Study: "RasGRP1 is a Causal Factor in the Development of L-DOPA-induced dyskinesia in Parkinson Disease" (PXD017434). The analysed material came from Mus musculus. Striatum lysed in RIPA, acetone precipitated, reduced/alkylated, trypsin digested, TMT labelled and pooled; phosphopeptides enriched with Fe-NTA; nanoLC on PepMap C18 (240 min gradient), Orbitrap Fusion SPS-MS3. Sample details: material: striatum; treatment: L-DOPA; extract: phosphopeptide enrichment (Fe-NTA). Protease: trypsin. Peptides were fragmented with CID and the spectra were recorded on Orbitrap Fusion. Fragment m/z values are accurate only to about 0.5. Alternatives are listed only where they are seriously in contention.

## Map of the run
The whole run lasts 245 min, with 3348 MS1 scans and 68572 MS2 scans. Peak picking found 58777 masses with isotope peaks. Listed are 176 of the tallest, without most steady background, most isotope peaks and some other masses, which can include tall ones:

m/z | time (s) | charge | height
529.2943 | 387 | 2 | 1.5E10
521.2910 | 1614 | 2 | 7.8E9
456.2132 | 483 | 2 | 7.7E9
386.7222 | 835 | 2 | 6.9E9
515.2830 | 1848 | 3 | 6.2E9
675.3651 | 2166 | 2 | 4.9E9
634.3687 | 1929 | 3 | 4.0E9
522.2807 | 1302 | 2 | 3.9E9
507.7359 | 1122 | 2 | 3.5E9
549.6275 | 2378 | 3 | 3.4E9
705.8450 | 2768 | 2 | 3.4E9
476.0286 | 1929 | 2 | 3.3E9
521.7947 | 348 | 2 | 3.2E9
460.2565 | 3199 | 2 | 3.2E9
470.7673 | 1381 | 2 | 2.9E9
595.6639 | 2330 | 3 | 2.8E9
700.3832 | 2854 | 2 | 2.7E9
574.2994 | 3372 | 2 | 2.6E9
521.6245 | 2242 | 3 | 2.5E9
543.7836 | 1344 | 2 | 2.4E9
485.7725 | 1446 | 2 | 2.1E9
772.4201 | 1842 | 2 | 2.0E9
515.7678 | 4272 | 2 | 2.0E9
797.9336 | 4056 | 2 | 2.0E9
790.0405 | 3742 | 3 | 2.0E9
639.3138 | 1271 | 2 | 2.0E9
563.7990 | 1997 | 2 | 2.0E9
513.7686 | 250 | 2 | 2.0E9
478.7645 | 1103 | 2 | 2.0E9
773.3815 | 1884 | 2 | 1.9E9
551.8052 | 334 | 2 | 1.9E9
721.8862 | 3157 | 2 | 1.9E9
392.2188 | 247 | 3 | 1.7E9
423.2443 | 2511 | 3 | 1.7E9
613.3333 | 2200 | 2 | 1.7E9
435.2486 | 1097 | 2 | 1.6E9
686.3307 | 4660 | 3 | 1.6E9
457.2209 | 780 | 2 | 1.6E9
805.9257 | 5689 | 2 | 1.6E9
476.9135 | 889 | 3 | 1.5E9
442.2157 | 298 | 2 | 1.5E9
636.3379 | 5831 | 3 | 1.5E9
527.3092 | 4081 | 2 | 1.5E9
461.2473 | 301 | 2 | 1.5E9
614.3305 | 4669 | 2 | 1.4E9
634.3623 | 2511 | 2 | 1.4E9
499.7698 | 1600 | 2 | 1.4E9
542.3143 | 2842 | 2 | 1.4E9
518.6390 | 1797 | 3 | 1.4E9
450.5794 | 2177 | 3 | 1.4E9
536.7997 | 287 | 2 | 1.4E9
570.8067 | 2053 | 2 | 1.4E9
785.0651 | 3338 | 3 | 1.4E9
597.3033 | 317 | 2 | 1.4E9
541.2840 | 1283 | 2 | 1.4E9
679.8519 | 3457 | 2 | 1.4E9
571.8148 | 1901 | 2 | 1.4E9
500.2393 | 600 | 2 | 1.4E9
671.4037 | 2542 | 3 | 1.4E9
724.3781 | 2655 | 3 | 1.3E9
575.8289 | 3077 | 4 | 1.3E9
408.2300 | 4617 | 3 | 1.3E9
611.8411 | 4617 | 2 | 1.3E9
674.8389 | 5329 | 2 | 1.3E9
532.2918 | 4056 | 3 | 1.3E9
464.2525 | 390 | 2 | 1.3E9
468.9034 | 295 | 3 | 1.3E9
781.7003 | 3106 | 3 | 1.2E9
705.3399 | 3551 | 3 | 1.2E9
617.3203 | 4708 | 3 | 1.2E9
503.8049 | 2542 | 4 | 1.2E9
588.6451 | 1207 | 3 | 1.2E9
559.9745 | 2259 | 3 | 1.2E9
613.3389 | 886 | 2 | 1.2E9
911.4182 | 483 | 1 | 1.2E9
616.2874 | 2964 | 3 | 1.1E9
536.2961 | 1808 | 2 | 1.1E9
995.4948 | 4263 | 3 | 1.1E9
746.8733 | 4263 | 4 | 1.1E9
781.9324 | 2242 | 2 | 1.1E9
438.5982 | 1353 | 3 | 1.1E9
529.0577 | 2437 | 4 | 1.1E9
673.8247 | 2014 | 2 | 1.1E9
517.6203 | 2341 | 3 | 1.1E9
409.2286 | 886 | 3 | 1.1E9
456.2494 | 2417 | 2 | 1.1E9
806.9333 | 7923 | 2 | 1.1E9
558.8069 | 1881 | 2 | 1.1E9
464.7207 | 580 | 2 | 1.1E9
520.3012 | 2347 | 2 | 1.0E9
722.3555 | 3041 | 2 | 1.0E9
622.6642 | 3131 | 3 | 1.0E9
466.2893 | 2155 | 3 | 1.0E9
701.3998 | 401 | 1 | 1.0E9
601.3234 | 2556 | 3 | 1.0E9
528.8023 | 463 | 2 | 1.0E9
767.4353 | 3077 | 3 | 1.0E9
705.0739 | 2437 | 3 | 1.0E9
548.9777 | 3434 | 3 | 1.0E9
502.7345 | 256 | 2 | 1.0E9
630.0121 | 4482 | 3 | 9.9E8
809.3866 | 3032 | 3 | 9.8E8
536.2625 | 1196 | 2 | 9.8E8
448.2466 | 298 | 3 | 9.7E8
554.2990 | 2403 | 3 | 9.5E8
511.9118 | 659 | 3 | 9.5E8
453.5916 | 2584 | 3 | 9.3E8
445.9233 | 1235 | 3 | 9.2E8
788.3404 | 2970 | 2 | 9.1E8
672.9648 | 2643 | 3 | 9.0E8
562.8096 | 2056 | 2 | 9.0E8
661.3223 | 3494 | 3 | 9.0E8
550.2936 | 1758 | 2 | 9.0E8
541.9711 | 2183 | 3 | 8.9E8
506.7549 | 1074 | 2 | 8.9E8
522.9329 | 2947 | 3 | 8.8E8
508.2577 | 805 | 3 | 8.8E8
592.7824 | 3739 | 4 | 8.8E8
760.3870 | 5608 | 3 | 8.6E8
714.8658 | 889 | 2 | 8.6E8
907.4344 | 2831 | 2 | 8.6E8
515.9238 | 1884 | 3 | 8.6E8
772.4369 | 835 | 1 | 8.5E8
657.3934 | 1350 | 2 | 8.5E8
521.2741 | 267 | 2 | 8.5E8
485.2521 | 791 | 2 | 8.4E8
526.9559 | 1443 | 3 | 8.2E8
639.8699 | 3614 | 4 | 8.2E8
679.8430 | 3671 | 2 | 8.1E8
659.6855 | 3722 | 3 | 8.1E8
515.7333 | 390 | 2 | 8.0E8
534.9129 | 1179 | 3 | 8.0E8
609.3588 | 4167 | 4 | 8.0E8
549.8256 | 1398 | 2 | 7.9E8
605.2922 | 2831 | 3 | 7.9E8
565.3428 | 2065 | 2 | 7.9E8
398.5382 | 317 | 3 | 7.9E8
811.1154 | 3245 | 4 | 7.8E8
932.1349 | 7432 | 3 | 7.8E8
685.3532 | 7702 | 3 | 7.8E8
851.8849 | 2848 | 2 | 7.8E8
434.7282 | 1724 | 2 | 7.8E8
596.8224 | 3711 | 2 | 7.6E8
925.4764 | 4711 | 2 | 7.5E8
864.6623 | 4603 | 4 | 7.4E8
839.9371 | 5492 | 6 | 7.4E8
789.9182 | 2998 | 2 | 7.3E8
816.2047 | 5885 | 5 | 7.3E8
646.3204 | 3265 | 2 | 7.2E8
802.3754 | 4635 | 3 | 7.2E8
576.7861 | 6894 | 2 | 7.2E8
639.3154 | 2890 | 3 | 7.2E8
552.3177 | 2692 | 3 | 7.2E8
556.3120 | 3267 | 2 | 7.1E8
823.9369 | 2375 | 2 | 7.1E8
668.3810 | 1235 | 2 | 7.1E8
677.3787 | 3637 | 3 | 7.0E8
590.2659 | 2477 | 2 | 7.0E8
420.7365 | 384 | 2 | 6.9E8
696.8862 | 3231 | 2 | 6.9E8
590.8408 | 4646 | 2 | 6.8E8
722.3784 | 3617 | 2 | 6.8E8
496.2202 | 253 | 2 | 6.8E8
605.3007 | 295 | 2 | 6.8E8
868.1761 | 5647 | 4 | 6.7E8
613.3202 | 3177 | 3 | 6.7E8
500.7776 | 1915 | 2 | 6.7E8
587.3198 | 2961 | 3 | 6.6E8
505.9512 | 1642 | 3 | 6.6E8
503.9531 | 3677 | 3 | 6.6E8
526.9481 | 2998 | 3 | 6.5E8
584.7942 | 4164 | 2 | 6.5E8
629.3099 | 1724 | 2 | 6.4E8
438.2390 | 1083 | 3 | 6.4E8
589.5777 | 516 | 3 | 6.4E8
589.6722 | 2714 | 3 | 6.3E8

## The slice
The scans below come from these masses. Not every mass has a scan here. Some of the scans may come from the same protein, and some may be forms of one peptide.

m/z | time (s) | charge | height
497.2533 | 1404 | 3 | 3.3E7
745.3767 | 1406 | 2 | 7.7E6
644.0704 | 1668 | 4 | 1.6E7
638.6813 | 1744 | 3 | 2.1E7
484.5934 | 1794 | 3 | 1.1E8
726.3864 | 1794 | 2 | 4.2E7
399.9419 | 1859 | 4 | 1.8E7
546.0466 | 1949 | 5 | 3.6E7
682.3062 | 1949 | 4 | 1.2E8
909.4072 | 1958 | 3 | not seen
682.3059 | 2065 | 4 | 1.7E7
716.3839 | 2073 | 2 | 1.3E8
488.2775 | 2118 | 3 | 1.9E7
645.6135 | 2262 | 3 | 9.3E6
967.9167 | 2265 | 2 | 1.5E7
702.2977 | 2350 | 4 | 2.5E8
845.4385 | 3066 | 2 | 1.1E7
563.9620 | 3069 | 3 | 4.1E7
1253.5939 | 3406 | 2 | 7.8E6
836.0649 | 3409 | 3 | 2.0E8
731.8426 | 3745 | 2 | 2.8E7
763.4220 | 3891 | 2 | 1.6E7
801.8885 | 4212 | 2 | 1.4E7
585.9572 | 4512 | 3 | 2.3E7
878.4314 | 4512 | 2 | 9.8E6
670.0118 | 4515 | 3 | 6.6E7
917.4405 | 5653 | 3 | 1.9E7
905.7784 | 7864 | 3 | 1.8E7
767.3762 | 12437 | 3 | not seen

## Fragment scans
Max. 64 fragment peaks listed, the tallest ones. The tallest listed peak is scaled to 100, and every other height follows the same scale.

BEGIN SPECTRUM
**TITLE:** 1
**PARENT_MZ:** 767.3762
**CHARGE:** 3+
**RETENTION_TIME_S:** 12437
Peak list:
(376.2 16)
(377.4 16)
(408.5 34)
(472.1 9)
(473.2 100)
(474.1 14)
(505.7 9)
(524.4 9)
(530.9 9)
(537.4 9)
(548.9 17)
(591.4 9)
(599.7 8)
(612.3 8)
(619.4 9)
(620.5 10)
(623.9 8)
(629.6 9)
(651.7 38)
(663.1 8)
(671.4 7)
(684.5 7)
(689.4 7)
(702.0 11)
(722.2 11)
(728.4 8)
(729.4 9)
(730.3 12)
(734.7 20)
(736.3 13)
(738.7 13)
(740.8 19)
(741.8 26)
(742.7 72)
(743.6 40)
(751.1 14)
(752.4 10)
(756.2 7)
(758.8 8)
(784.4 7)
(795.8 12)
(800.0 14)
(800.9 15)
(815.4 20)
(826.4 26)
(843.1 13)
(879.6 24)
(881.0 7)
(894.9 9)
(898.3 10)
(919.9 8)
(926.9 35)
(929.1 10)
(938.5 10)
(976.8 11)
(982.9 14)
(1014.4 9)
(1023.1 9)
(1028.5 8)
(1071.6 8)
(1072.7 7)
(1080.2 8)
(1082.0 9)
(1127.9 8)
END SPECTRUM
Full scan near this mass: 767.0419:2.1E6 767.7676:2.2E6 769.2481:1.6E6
Best hit: not identified

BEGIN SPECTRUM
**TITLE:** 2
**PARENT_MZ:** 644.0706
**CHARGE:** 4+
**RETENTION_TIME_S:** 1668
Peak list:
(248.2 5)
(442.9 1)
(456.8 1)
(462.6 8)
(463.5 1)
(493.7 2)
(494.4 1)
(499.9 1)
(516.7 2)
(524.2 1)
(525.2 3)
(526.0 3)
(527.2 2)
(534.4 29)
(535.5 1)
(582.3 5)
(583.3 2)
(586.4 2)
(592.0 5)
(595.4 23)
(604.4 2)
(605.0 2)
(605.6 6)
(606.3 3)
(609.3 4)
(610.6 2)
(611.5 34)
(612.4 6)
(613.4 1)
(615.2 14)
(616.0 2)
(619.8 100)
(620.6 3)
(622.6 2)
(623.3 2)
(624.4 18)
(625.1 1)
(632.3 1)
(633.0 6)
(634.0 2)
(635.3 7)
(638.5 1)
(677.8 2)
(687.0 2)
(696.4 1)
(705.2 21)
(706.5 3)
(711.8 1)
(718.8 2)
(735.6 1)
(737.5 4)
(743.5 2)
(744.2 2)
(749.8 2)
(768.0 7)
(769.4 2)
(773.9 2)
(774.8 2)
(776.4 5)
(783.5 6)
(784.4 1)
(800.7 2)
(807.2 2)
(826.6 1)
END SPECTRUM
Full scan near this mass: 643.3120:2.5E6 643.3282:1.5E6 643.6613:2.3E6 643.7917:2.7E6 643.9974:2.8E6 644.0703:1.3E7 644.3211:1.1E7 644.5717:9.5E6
Best hit: [TMT6plex]-TSIS[Phospho]DPPES[Phospho]PPLLPPREPVR
Reliability: 0.20
Other possibilities: [TMT6plex]-TS[Phospho]ISDPPES[Phospho]PPLLPPREPVR, 0.15; [TMT6plex]-T[Phospho]SISDPPES[Phospho]PPLLPPREPVR, 0.05
Localization is not certain.
Protein: Son of sevenless homolog 1 (Sos1, Q62245), if the peptide is right
Fragment ions, assuming the first: 619.8 parent-H3PO4(4+) | 783.5 y14-H3PO4(2+)

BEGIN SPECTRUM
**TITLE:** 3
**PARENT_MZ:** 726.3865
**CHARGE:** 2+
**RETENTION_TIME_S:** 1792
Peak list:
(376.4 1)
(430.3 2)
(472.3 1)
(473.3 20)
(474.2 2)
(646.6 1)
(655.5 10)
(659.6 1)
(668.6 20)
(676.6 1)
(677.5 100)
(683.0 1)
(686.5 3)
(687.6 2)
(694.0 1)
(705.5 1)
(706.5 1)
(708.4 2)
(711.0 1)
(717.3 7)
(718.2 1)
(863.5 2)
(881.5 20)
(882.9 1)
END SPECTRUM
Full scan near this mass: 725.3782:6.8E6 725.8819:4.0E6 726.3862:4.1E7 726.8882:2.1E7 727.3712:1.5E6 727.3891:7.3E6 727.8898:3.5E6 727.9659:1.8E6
Best hit: [TMT6plex]-SLHGSTS[Phospho]PK[TMT6plex]
Reliability: 0.85
Other possibilities: [TMT6plex]-SLHGST[Phospho]SPK[TMT6plex], 0.05; [TMT6plex]-SLHGS[Phospho]TSPK[TMT6plex], 0.05
Localization is not certain.
Protein: Potassium voltage-gated channel subfamily B member 1 (Kcnb1, Q03717)
Fragment ions, assuming the first: 473.3 y2 | 474.2 y2+i | 677.5 parent-H3PO4(2+) | 717.3 parent-H2O(2+) | 881.5 b7-H3PO4

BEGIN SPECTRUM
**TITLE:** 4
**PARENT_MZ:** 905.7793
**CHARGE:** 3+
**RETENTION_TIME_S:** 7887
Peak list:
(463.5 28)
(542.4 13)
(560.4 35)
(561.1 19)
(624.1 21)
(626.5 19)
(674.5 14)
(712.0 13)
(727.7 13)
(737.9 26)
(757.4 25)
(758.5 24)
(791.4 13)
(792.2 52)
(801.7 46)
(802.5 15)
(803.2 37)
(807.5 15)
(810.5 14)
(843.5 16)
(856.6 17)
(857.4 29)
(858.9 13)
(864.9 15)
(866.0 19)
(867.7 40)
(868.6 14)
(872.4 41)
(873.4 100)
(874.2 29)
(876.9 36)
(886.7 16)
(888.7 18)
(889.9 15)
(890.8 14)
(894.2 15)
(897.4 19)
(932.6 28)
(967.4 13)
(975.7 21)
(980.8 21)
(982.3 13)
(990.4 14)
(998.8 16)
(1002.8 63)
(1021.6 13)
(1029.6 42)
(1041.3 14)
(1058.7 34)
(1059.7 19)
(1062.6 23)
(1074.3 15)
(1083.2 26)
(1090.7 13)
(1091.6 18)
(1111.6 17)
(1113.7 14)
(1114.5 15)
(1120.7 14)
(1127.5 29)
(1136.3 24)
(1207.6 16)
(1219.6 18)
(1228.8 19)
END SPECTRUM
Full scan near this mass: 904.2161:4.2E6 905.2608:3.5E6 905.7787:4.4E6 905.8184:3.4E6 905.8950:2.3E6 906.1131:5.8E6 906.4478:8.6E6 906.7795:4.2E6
Best hit: [TMT6plex]-SSSS[Phospho]PQHLNVQQLQDMYSK[TMT6plex]
Reliability: 0.65
Other possibilities: [TMT6plex]-SSS[Phospho]SPQHLNVQQLQDMYSK[TMT6plex], 0.15; [TMT6plex]-SS[Phospho]SSPQHLNVQQLQDMYSK[TMT6plex], 0.15
Localization is not certain.
Protein: Potassium voltage-gated channel subfamily B member 1 (Kcnb1, Q03717)
Fragment ions, assuming the first: 463.5 y2 | 560.4 b4-H3PO4 | 626.5 y3 | 737.9 b11(2+) | 757.4 y4 | 792.2 y11(2+) | 801.7 b12(2+) | 872.4 y5 | 873.4 parent-H3PO4(3+) | 1029.6 y15(2+) | 1113.7 y7

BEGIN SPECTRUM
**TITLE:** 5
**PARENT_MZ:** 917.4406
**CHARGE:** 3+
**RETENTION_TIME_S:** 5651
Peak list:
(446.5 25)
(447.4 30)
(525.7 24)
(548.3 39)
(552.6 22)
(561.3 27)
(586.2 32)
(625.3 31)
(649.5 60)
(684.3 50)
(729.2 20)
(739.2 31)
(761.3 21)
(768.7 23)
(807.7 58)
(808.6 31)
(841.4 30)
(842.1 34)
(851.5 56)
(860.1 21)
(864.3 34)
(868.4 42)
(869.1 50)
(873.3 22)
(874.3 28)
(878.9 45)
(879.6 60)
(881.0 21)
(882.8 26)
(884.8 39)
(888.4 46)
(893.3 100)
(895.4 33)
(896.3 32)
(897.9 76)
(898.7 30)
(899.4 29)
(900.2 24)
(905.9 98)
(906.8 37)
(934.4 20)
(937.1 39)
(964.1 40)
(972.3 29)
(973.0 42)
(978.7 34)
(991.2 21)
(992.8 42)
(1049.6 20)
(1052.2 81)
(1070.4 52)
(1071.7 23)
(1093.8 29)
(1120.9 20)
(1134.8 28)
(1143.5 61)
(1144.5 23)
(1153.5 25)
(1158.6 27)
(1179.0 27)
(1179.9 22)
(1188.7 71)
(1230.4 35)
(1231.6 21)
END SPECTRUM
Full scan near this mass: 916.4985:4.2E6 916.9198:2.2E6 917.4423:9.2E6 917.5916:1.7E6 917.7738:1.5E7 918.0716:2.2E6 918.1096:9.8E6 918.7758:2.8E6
Best hit: [TMT6plex]-SS[Phospho]SISGEIC[Carbamidomethyl]GSQQAGGGAGTTTAK[TMT6plex]
Reliability: 0.30
Other possibilities: [TMT6plex]-SSS[Phospho]ISGEIC[Carbamidomethyl]GSQQAGGGAGTTTAK[TMT6plex], 0.30; [TMT6plex]-SSSIS[Phospho]GEIC[Carbamidomethyl]GSQQAGGGAGTTTAK[TMT6plex], 0.20; [TMT6plex]-S[Phospho]SSISGEIC[Carbamidomethyl]GSQQAGGGAGTTTAK[TMT6plex], 0.15
Localization is not certain.
Protein: Regulating synaptic membrane exocytosis protein 3 (Rims3, Q80U57)
Fragment ions, assuming the first: 447.4 y2 | 548.3 y3 | 625.3 y12(2+) | 649.5 y4 | 684.3 b4 | 761.3 y15(2+) | 807.7 y6 | 808.6 y6+i | 841.4 y16(2+) | 851.5 b14(2+) | 884.8 parent-H3PO4(3+) | 897.9 y17(2+) | 899.4 b16-H2O(2+) | 937.1 b17(2+) | 992.8 y9 | 1049.6 y10 | 1070.4 b8 | 1120.9 y11 | 1230.4 b9 | 1231.6 b9+i

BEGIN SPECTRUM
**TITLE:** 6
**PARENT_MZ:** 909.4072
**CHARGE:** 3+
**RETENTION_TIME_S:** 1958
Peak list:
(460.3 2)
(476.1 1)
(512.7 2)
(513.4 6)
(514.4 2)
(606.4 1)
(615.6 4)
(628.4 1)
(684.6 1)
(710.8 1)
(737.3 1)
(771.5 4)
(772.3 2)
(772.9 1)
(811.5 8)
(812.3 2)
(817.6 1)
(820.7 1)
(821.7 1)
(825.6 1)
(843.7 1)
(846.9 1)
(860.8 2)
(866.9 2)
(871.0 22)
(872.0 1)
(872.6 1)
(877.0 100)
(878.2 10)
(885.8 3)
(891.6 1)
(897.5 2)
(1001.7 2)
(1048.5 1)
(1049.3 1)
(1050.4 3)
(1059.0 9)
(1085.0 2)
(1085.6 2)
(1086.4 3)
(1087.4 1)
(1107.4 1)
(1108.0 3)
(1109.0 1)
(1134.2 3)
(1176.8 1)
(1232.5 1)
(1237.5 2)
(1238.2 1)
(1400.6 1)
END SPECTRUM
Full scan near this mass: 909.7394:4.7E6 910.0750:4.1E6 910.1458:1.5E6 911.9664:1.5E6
Best hit: [TMT6plex]-DDSHSAEDS[Phospho]EDEK[TMT6plex]DDHK[TMT6plex]
Reliability: 0.98
Other possibilities: n/a
Protein: Nuclear ubiquitous casein and cyclin-dependent kinase substrate 1 (Nucks1, Q80XU3)
Fragment ions: 460.3 b2 | 513.4 y2 | 514.4 y2+i | 615.6 y6(2+) | 771.5 b5 | 877.0 parent-H3PO4(3+) | 1086.4 b8 | 1087.4 b8+i | 1134.2 y15(2+)

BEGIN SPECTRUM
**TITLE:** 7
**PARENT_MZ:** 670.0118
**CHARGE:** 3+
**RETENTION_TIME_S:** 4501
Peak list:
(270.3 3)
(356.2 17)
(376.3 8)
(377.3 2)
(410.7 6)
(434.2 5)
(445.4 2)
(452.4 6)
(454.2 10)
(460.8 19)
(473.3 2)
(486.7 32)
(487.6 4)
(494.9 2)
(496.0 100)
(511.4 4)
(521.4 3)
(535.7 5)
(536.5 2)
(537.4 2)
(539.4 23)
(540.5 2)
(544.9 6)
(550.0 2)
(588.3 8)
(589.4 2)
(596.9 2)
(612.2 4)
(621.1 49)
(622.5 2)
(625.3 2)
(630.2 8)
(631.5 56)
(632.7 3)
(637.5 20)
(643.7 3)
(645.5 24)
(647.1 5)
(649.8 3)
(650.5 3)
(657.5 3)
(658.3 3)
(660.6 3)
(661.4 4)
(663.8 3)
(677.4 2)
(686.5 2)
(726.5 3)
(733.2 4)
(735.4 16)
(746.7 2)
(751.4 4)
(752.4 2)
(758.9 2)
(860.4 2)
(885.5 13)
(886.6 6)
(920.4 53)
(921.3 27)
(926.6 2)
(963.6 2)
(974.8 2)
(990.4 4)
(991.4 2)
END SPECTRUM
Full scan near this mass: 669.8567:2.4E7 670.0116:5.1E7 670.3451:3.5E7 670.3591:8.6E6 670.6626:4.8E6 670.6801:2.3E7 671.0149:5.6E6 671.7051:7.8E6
Best hit: [TMT6plex]-ATHPPSS[Phospho]TPPNPLLNR
Reliability: 0.50
Other possibilities: [TMT6plex]-ATHPPSST[Phospho]PPNPLLNR, 0.40; [TMT6plex]-ATHPPS[Phospho]STPPNPLLNR, 0.10
Localization is not certain.
Protein: Voltage-dependent L-type calcium channel subunit beta-1 (Cacnb1, Q8R3Z5)
Fragment ions, assuming the first: 445.4 b7-H3PO4(2+) | 460.8 y8(2+) | 496.0 b8-H3PO4(2+) | 539.4 b3 | 540.5 b3+i | 612.2 y5 | 637.5 parent-H3PO4(3+) | 649.8 b11-H3PO4(2+) | 733.2 b5 | 735.4 y13(2+) | 920.4 y8 | 921.3 y8+i | 990.4 b8-H3PO4 | 991.4 b8-H3PO4+i

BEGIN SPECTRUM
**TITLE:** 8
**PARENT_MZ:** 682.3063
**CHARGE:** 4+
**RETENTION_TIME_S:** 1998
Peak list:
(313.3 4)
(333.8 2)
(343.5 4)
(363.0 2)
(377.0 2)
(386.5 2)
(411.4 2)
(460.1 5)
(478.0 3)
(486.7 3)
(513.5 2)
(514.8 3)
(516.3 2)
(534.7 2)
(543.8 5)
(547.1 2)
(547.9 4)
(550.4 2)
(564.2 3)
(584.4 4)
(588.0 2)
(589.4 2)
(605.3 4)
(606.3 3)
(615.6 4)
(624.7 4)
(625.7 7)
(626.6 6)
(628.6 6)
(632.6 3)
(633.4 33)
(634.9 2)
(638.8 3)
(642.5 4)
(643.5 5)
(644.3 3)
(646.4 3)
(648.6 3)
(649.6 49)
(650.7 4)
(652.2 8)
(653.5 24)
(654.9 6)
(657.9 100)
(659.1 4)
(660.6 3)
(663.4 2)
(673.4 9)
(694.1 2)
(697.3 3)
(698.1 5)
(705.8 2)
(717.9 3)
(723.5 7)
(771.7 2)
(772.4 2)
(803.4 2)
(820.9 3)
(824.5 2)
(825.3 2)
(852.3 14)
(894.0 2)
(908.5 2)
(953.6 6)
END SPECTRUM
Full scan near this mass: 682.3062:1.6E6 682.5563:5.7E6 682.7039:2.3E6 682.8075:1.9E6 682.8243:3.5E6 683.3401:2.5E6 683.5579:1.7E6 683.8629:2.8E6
Best hit: [TMT6plex]-DDSHSAEDS[Phospho]EDEK[TMT6plex]DDHK[TMT6plex]
Reliability: 0.85
Other possibilities: [TMT6plex]-DDSHS[Phospho]AEDSEDEK[TMT6plex]DDHK[TMT6plex], 0.10
Localization is not certain.
Protein: Nuclear ubiquitous casein and cyclin-dependent kinase substrate 1 (Nucks1, Q80XU3)
Fragment ions, assuming the first: 460.1 b2 | 547.1 b3 | 657.9 parent-H3PO4(4+) | 673.4 y7(2+)

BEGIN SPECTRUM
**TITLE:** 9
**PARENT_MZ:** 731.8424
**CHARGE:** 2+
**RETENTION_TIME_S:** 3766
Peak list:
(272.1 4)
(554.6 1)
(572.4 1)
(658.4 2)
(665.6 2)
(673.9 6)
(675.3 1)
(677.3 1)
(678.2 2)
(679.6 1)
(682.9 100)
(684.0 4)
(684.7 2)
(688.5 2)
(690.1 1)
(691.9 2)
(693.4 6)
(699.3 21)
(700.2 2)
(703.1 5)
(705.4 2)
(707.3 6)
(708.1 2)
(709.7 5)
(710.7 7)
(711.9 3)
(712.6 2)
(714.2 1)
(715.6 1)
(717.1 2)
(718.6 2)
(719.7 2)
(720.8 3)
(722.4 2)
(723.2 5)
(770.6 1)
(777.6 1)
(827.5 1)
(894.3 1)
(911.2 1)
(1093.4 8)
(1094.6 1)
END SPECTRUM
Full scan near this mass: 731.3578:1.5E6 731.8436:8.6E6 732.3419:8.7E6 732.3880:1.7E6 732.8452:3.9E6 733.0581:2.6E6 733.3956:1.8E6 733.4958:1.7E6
Best hit: [TMT6plex]-DSTYSQLS[Phospho]PR
Reliability: 0.55
Other possibilities: n/a
Protein: Protein phosphatase 1 regulatory subunit 29 (Elfn2, Q68FM6), if the peptide is right
Fragment ions: 272.1 y2 | 682.9 parent-H3PO4(2+) | 1093.4 b8-H3PO4 | 1094.6 b8-H3PO4+i

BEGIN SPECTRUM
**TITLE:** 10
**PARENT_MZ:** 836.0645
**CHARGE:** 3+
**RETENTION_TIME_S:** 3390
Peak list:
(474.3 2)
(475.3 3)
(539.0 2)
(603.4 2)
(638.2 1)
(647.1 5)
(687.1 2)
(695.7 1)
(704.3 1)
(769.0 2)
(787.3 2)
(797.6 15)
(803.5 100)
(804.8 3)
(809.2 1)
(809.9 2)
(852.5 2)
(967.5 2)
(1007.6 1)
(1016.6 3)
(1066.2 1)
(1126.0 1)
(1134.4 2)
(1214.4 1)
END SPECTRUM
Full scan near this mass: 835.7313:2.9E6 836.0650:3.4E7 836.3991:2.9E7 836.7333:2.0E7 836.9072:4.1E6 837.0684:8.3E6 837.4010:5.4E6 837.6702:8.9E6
Best hit: [TMT6plex]-NSQEDS[Phospho]EDSEEK[TMT6plex]DVK[TMT6plex]
Reliability: 0.70
Other possibilities: [TMT6plex]-NSQEDSEDS[Phospho]EEK[TMT6plex]DVK[TMT6plex], 0.20; [TMT6plex]-NS[Phospho]QEDSEDSEEK[TMT6plex]DVK[TMT6plex], 0.05
Localization is not certain.
Protein: Nuclear ubiquitous casein and cyclin-dependent kinase substrate 1 (Nucks1, Q80XU3)
Fragment ions, assuming the first: 474.3 y4(2+) | 475.3 y2 | 539.0 y5(2+) | 647.1 y7(2+) | 803.5 parent-H3PO4(3+) | 967.5 b13-H3PO4(2+) | 1016.6 b13(2+) | 1214.4 b8

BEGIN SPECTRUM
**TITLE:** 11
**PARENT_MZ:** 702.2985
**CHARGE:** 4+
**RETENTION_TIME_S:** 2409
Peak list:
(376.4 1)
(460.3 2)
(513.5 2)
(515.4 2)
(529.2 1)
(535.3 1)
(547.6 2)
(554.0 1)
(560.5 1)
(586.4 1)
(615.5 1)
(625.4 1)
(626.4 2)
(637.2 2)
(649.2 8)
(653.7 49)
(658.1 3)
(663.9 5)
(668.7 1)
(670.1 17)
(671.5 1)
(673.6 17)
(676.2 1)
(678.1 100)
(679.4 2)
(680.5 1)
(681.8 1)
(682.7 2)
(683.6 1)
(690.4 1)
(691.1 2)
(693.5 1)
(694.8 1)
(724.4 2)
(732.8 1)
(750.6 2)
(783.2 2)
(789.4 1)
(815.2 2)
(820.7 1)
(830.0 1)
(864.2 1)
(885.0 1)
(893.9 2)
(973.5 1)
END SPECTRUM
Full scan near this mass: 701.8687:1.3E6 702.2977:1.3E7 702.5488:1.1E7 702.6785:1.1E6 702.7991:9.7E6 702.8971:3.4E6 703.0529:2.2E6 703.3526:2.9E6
Best hit: [TMT6plex]-DDS[Phospho]HSAEDS[Phospho]EDEK[TMT6plex]DDHK[TMT6plex]
Reliability: 0.45
Other possibilities: [TMT6plex]-DDSHS[Phospho]AEDS[Phospho]EDEK[TMT6plex]DDHK[TMT6plex], 0.45; [TMT6plex]-DDS[Phospho]HS[Phospho]AEDSEDEK[TMT6plex]DDHK[TMT6plex], 0.10
Localization is not certain.
Protein: Nuclear ubiquitous casein and cyclin-dependent kinase substrate 1 (Nucks1, Q80XU3)
Fragment ions, assuming the first: 460.3 b2 | 649.2 y13-H3PO4(3+) | 678.1 parent-H3PO4(4+) | 893.9 y11-H3PO4(2+)

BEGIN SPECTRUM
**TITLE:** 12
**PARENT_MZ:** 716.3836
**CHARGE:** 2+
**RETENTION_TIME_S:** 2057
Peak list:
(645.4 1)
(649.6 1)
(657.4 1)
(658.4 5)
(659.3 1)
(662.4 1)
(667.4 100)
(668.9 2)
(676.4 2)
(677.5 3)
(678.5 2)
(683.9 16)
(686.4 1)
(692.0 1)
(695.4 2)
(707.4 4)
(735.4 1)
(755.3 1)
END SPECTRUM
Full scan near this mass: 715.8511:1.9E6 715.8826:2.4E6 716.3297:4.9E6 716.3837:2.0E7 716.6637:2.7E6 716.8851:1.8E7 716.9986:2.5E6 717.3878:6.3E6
Best hit: [TMT6plex]-SRS[Phospho]DTSLK[TMT6plex]
Reliability: 0.30
Other possibilities: [TMT6plex]-S[Phospho]RSDTSLK[TMT6plex], 0.25
Localization is not certain.
Protein: Fatty acid synthase (Fasn, P19096), if the peptide is right
Fragment ions, assuming the first: 667.4 parent-H3PO4(2+) | 677.5 y4 | 678.5 y4+i | 707.4 parent-H2O(2+)

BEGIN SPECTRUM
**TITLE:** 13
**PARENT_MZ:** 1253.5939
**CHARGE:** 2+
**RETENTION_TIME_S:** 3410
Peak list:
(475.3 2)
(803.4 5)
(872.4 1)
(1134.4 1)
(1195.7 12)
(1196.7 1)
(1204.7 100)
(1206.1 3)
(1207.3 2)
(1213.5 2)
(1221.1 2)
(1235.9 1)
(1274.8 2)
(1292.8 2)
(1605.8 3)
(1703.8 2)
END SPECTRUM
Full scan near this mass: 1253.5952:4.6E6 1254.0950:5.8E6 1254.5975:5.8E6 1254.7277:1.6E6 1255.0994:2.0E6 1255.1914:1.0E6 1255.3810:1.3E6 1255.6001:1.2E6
Best hit: [TMT6plex]-NSQEDS[Phospho]EDSEEK[TMT6plex]DVK[TMT6plex]
Reliability: 0.45
Other possibilities: [TMT6plex]-NSQEDSEDS[Phospho]EEK[TMT6plex]DVK[TMT6plex], 0.45
Localization is not certain.
Protein: Nuclear ubiquitous casein and cyclin-dependent kinase substrate 1 (Nucks1, Q80XU3)
Fragment ions, assuming the first: 475.3 y2 | 803.4 b5 | 872.4 b6-H3PO4 | 1204.7 parent-H3PO4(2+) | 1274.8 y7-H2O | 1292.8 y7 | 1605.8 y10-H3PO4 | 1703.8 y10

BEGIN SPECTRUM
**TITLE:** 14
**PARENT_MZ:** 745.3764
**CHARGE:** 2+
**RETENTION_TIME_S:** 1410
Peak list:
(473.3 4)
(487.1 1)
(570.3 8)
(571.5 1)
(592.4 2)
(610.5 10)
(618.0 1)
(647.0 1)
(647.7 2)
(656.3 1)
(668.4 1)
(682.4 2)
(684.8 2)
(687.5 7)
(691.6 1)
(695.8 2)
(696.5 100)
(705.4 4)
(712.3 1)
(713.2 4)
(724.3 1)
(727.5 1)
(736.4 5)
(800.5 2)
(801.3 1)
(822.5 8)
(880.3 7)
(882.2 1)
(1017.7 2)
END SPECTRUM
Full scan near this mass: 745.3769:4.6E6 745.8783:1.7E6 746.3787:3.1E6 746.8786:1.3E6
Best hit: [TMT6plex]-QET[Phospho]PDHPK[TMT6plex]
Reliability: 0.99
Other possibilities: n/a
Protein: Diacylglycerol kinase gamma (Dgkg, Q91WG7)
Fragment ions: 473.3 y2 | 570.3 b3-H3PO4 | 571.5 b3-H3PO4+i | 592.4 y3-H2O | 610.5 y3 | 696.5 parent-H3PO4(2+) | 736.4 parent-H2O(2+) | 822.5 y5 | 880.3 b5 | 1017.7 b6

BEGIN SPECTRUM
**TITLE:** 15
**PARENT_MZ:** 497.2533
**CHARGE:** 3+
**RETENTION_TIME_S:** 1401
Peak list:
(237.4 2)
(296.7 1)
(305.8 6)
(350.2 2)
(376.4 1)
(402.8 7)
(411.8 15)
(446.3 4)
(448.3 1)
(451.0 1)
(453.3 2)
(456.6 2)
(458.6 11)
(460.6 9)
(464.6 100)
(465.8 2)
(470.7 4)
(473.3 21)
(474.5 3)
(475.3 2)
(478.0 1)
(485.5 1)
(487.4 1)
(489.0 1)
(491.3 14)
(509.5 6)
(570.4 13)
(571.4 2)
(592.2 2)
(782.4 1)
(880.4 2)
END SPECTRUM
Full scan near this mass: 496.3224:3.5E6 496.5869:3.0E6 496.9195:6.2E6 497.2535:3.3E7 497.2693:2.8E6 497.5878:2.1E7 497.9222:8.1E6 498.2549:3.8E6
Best hit: [TMT6plex]-QET[Phospho]PDHPK[TMT6plex]
Reliability: 0.99
Other possibilities: n/a
Protein: Diacylglycerol kinase gamma (Dgkg, Q91WG7)
Fragment ions: 305.8 y3(2+) | 402.8 y5-H2O(2+) | 411.8 y5(2+) | 460.6 b6-H3PO4(2+) | 464.6 parent-H3PO4(3+) | 473.3 y2 | 474.5 y2+i | 491.3 parent-H2O(3+) | 570.4 b3-H3PO4 | 571.4 b3-H3PO4+i | 782.4 b5-H3PO4 | 880.4 b5

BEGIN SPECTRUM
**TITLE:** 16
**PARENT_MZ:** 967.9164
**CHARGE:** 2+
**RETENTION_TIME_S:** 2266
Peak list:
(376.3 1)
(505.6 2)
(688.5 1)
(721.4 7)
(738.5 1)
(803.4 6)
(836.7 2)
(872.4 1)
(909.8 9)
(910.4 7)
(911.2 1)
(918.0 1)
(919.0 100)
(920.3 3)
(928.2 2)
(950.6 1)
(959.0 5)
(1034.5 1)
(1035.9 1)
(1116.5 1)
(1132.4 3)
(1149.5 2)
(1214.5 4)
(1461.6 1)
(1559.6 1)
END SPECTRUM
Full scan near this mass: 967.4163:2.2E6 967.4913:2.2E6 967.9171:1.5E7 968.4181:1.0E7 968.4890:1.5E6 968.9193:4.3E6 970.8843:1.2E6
Best hit: [TMT6plex]-NSQEDS[Phospho]EDSEEK[TMT6plex]
Reliability: 0.99
Other possibilities: n/a
Protein: Nuclear ubiquitous casein and cyclin-dependent kinase substrate 1 (Nucks1, Q80XU3)
Fragment ions: 376.3 y1 | 721.4 y4 | 803.4 b5 | 872.4 b6-H3PO4 | 919.0 parent-H3PO4(2+) | 959.0 parent-H2O(2+) | 1034.5 y7-H3PO4 | 1116.5 b8-H3PO4 | 1132.4 y7 | 1149.5 y8-H3PO4 | 1214.5 b8 | 1461.6 b11-H3PO4 | 1559.6 b11

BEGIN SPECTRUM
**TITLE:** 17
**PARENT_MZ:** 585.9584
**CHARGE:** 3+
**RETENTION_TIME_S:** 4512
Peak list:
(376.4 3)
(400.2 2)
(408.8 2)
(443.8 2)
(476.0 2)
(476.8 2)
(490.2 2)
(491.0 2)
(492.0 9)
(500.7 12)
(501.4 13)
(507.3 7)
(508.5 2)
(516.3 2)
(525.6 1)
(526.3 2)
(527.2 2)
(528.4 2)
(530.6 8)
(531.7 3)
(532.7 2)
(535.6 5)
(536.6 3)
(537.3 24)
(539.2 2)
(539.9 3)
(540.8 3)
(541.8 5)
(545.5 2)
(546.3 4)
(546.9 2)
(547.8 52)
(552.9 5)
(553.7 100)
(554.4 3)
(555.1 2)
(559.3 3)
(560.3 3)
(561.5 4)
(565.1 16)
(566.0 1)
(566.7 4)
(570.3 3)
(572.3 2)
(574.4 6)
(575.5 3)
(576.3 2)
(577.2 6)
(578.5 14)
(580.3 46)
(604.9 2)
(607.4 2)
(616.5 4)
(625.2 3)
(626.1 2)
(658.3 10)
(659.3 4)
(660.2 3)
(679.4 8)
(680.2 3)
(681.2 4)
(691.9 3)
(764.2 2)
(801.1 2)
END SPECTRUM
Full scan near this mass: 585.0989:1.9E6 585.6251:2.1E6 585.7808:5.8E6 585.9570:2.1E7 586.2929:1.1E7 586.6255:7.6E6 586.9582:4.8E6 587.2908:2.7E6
Best hit: [TMT6plex]-MLDS[Phospho]PSHTAMK[TMT6plex]
Reliability: 0.90
Other possibilities: [TMT6plex]-MLDSPS[Phospho]HTAMK[TMT6plex], 0.05
Localization is not certain.
Protein: HEAT repeat-containing protein 5B (Heatr5b, Q8C547)
Fragment ions, assuming the first: 376.4 y1 | 492.0 y7-H2O(2+) | 500.7 y7(2+) | 507.3 y2 | 508.5 y2+i | 553.7 parent-H3PO4(3+) | 578.5 y3 | 580.3 parent-H2O(3+) | 658.3 b4-H3PO4 | 659.3 b4-H3PO4+i | 679.4 y4 | 680.2 y4+i

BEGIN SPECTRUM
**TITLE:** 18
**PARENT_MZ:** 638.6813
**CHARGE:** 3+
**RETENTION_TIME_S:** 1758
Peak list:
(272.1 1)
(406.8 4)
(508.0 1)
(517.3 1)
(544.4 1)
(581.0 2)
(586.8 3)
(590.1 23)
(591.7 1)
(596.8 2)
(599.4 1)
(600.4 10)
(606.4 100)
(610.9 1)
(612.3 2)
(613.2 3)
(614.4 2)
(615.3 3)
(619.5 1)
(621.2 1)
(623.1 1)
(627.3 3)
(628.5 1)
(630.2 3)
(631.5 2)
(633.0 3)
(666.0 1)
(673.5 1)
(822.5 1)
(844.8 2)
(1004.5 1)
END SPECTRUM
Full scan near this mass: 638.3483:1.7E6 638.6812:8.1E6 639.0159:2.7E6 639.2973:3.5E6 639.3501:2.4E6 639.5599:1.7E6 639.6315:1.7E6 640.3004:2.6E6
Best hit: unidentified

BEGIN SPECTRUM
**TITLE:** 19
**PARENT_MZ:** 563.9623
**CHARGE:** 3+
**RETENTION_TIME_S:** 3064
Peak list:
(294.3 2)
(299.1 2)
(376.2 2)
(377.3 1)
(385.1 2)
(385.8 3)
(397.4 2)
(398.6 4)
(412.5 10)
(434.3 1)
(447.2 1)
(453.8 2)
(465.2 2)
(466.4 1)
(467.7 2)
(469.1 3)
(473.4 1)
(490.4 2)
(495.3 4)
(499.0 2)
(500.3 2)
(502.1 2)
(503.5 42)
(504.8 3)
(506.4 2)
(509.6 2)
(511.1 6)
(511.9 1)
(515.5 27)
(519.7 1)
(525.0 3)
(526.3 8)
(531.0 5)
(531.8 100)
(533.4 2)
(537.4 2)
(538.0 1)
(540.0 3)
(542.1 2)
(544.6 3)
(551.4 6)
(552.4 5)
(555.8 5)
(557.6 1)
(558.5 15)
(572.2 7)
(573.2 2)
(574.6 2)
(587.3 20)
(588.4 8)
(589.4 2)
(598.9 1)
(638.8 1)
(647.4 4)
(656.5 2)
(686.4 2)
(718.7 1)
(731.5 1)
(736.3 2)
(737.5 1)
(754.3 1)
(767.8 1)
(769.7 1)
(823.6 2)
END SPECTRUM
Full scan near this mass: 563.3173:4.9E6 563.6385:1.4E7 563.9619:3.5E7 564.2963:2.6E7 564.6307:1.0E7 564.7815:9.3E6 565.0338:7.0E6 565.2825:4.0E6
Best hit: [TMT6plex]-VQDNHLS[Phospho]PNK[TMT6plex]
Reliability: 0.99
Other possibilities: n/a
Protein: Potassium voltage-gated channel subfamily B member 1 (Kcnb1, Q03717)
Fragment ions: 412.5 b5(2+) | 572.2 b3 | 573.2 b3+i | 587.3 y3 | 588.4 y3+i | 686.4 b4

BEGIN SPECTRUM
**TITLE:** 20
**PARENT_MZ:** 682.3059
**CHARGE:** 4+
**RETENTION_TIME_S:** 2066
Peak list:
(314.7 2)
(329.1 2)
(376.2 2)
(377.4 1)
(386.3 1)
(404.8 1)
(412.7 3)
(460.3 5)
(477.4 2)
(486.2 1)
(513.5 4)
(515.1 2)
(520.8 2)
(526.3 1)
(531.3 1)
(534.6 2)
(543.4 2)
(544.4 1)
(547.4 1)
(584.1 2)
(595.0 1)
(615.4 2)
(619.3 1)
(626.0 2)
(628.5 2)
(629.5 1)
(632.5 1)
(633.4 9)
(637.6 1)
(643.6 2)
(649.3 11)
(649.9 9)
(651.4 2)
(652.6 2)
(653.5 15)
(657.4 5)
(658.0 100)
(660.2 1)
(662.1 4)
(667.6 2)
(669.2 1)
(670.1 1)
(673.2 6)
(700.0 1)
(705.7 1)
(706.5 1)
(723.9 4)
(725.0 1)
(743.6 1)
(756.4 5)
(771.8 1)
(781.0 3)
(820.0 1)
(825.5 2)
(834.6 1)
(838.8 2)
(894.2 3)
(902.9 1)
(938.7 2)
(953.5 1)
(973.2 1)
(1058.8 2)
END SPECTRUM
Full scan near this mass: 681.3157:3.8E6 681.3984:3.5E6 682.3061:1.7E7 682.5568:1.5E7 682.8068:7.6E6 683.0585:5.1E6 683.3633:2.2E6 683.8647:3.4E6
The same neutral mass as scan 6, at another charge, but 2 min later. A modification may sit on another residue here, which would move the fragments between the two sites. Recurring here: scan 6's b2, y2 and y6(2+).
Best hit: [TMT6plex]-DDSHS[Phospho]AEDSEDEK[TMT6plex]DDHK[TMT6plex]
Reliability: 0.85
Other possibilities: [TMT6plex]-DDS[Phospho]HSAEDSEDEK[TMT6plex]DDHK[TMT6plex], 0.15
Localization is not certain.
Protein: Nuclear ubiquitous casein and cyclin-dependent kinase substrate 1 (Nucks1, Q80XU3)
Fragment ions, assuming the first: 376.2 y1 | 412.7 b6-H3PO4(2+) | 460.3 b2 | 477.4 b7-H3PO4(2+) | 513.5 y2 | 584.1 b8(2+) | 615.4 y6(2+) | 628.5 y3 | 629.5 y3+i | 649.3 y13-H3PO4(3+) | 658.0 parent-H3PO4(4+) | 662.1 b13(3+) | 673.2 y7(2+) | 723.9 y15-H3PO4(3+) | 781.0 y9(2+)

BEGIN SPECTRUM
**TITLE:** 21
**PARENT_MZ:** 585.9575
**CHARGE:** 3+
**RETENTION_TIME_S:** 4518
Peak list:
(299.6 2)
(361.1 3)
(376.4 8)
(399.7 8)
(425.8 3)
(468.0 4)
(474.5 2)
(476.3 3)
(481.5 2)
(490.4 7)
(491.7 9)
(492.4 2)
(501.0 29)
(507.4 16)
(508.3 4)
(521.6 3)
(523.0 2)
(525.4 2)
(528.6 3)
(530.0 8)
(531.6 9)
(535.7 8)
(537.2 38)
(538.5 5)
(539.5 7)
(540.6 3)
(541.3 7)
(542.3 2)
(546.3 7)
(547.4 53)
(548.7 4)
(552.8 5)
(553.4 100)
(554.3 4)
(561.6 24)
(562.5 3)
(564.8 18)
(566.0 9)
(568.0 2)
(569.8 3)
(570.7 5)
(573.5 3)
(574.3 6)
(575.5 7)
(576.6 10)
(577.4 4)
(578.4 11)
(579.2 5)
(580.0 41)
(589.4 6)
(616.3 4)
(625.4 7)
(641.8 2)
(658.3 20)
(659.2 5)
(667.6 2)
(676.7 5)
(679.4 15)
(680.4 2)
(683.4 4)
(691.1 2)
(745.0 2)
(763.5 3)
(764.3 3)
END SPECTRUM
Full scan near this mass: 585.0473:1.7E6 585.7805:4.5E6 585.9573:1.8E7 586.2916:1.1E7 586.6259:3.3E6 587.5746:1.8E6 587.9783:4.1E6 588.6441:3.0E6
Same precursor as scan 17 and at about the same time. Shared peaks include scan 17's y1, y2, y3, y4 and y7(2+).
Best hit: [TMT6plex]-MLDS[Phospho]PSHTAMK[TMT6plex]
Reliability: 0.50
Other possibilities: [TMT6plex]-MLDSPS[Phospho]HTAMK[TMT6plex], 0.45
Localization is not certain.
Protein: HEAT repeat-containing protein 5B (Heatr5b, Q8C547)
Fragment ions, assuming the first: 376.4 y1 | 501.0 y7(2+) | 507.4 y2 | 508.3 y2+i | 535.7 y8-H3PO4(2+) | 553.4 parent-H3PO4(3+) | 576.6 b9-H3PO4(2+) | 578.4 y3 | 579.2 y3+i | 580.0 parent-H2O(3+) | 589.4 b3 | 658.3 b4-H3PO4 | 659.2 b4-H3PO4+i | 679.4 y4 | 680.4 y4+i

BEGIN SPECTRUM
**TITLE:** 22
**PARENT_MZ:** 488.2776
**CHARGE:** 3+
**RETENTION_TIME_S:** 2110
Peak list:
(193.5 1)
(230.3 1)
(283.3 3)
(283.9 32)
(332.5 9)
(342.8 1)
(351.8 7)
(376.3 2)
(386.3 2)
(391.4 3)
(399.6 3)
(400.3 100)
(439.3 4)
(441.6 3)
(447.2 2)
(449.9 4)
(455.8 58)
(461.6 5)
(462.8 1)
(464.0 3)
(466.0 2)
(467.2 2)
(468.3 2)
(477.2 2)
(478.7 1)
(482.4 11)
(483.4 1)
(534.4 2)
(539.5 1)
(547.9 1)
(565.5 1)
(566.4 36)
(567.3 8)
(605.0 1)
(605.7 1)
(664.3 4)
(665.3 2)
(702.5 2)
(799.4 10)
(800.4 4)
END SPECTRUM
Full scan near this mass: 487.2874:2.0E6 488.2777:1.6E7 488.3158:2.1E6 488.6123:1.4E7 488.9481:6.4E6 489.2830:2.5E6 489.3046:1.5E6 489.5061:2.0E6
Best hit: [TMT6plex]-RPT[Phospho]PPASAK[TMT6plex]
Reliability: 0.99
Other possibilities: n/a
Protein: Voltage-dependent L-type calcium channel subunit beta-1 (Cacnb1, Q8R3Z5)
Fragment ions: 283.9 b3-H3PO4(2+) | 332.5 b4-H3PO4(2+) or b3(2+) | 351.8 y5(2+) | 391.4 y6-H2O(2+) | 400.3 y6(2+) | 447.2 y2 | 455.8 parent-H3PO4(3+) | 566.4 b3-H3PO4 | 567.3 b3-H3PO4+i | 664.3 b3 | 665.3 b3+i | 799.4 y6 | 800.4 y6+i

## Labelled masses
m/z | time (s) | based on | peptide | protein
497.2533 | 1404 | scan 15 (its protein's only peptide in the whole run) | [TMT6plex]-QET[Phospho]PDHPK[TMT6plex] | Dgkg (rests on one peptide)
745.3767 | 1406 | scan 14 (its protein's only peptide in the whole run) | [TMT6plex]-QET[Phospho]PDHPK[TMT6plex] | Dgkg (rests on one peptide)
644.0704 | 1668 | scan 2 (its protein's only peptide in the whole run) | [TMT6plex]-TSIS[Phospho]DPPES[Phospho]PPLLPPREPVR (only a guess) | Sos1, if the peptide is right (rests on one peptide)
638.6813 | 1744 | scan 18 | unknown | -
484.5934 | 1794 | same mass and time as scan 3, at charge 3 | [TMT6plex]-SLHGSTS[Phospho]PK[TMT6plex] (site uncertain) | Kcnb1
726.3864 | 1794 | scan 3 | [TMT6plex]-SLHGSTS[Phospho]PK[TMT6plex] (site uncertain) | Kcnb1
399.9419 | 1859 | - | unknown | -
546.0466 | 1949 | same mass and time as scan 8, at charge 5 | [TMT6plex]-DDSHSAEDS[Phospho]EDEK[TMT6plex]DDHK[TMT6plex] (site uncertain) | Nucks1
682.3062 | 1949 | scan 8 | [TMT6plex]-DDSHSAEDS[Phospho]EDEK[TMT6plex]DDHK[TMT6plex] (site uncertain) | Nucks1
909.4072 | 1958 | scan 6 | [TMT6plex]-DDSHSAEDS[Phospho]EDEK[TMT6plex]DDHK[TMT6plex] | Nucks1
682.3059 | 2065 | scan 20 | [TMT6plex]-DDSHS[Phospho]AEDSEDEK[TMT6plex]DDHK[TMT6plex] (site uncertain) | Nucks1
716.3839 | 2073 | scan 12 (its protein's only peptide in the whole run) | [TMT6plex]-SRS[Phospho]DTSLK[TMT6plex] (only a guess) | Fasn, if the peptide is right (rests on one peptide)
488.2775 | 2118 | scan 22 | [TMT6plex]-RPT[Phospho]PPASAK[TMT6plex] | Cacnb1
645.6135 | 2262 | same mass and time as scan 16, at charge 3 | [TMT6plex]-NSQEDS[Phospho]EDSEEK[TMT6plex] | Nucks1
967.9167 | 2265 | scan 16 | [TMT6plex]-NSQEDS[Phospho]EDSEEK[TMT6plex] | Nucks1
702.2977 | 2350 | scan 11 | [TMT6plex]-DDS[Phospho]HSAEDS[Phospho]EDEK[TMT6plex]DDHK[TMT6plex] (site uncertain) | Nucks1
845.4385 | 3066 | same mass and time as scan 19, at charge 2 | [TMT6plex]-VQDNHLS[Phospho]PNK[TMT6plex] | Kcnb1
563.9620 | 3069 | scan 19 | [TMT6plex]-VQDNHLS[Phospho]PNK[TMT6plex] | Kcnb1
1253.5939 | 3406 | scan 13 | [TMT6plex]-NSQEDS[Phospho]EDSEEK[TMT6plex]DVK[TMT6plex] (site uncertain) | Nucks1
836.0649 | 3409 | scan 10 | [TMT6plex]-NSQEDS[Phospho]EDSEEK[TMT6plex]DVK[TMT6plex] (site uncertain) | Nucks1
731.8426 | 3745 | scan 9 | [TMT6plex]-DSTYSQLS[Phospho]PR (uncertain) | Elfn2, if the peptide is right
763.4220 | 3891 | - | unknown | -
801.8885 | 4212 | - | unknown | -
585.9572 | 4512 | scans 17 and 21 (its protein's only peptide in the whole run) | [TMT6plex]-MLDS[Phospho]PSHTAMK[TMT6plex] (site uncertain) | Heatr5b (rests on one peptide)
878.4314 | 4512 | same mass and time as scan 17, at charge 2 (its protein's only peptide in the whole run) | [TMT6plex]-MLDS[Phospho]PSHTAMK[TMT6plex] (site uncertain) | Heatr5b (rests on one peptide)
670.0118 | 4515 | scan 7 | [TMT6plex]-ATHPPSS[Phospho]TPPNPLLNR (site uncertain) | Cacnb1
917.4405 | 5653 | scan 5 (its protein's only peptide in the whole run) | [TMT6plex]-SS[Phospho]SISGEIC[Carbamidomethyl]GSQQAGGGAGTTTAK[TMT6plex] (site uncertain) | Rims3 (rests on one peptide)
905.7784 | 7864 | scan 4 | [TMT6plex]-SSSS[Phospho]PQHLNVQQLQDMYSK[TMT6plex] (site uncertain) | Kcnb1
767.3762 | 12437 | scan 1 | unknown | -

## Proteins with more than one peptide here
- Scans 3, 4 and 19: 3 peptides of Potassium voltage-gated channel subfamily B member 1 (Kcnb1, Q03717). These scans cover residues 478-487, 517-535 and 776-784 of its 857 residues.
- Scans 6, 8, 10, 11, 13, 16 and 20: 3 peptides of Nuclear ubiquitous casein and cyclin-dependent kinase substrate 1 (Nucks1, Q80XU3). These scans cover residues 53-67 and 71-87 of its 234 residues.
- Scans 7 and 22: 2 peptides of Voltage-dependent L-type calcium channel subunit beta-1 (Cacnb1, Q8R3Z5). These scans cover residues 203-211 and 411-426 of its 597 residues.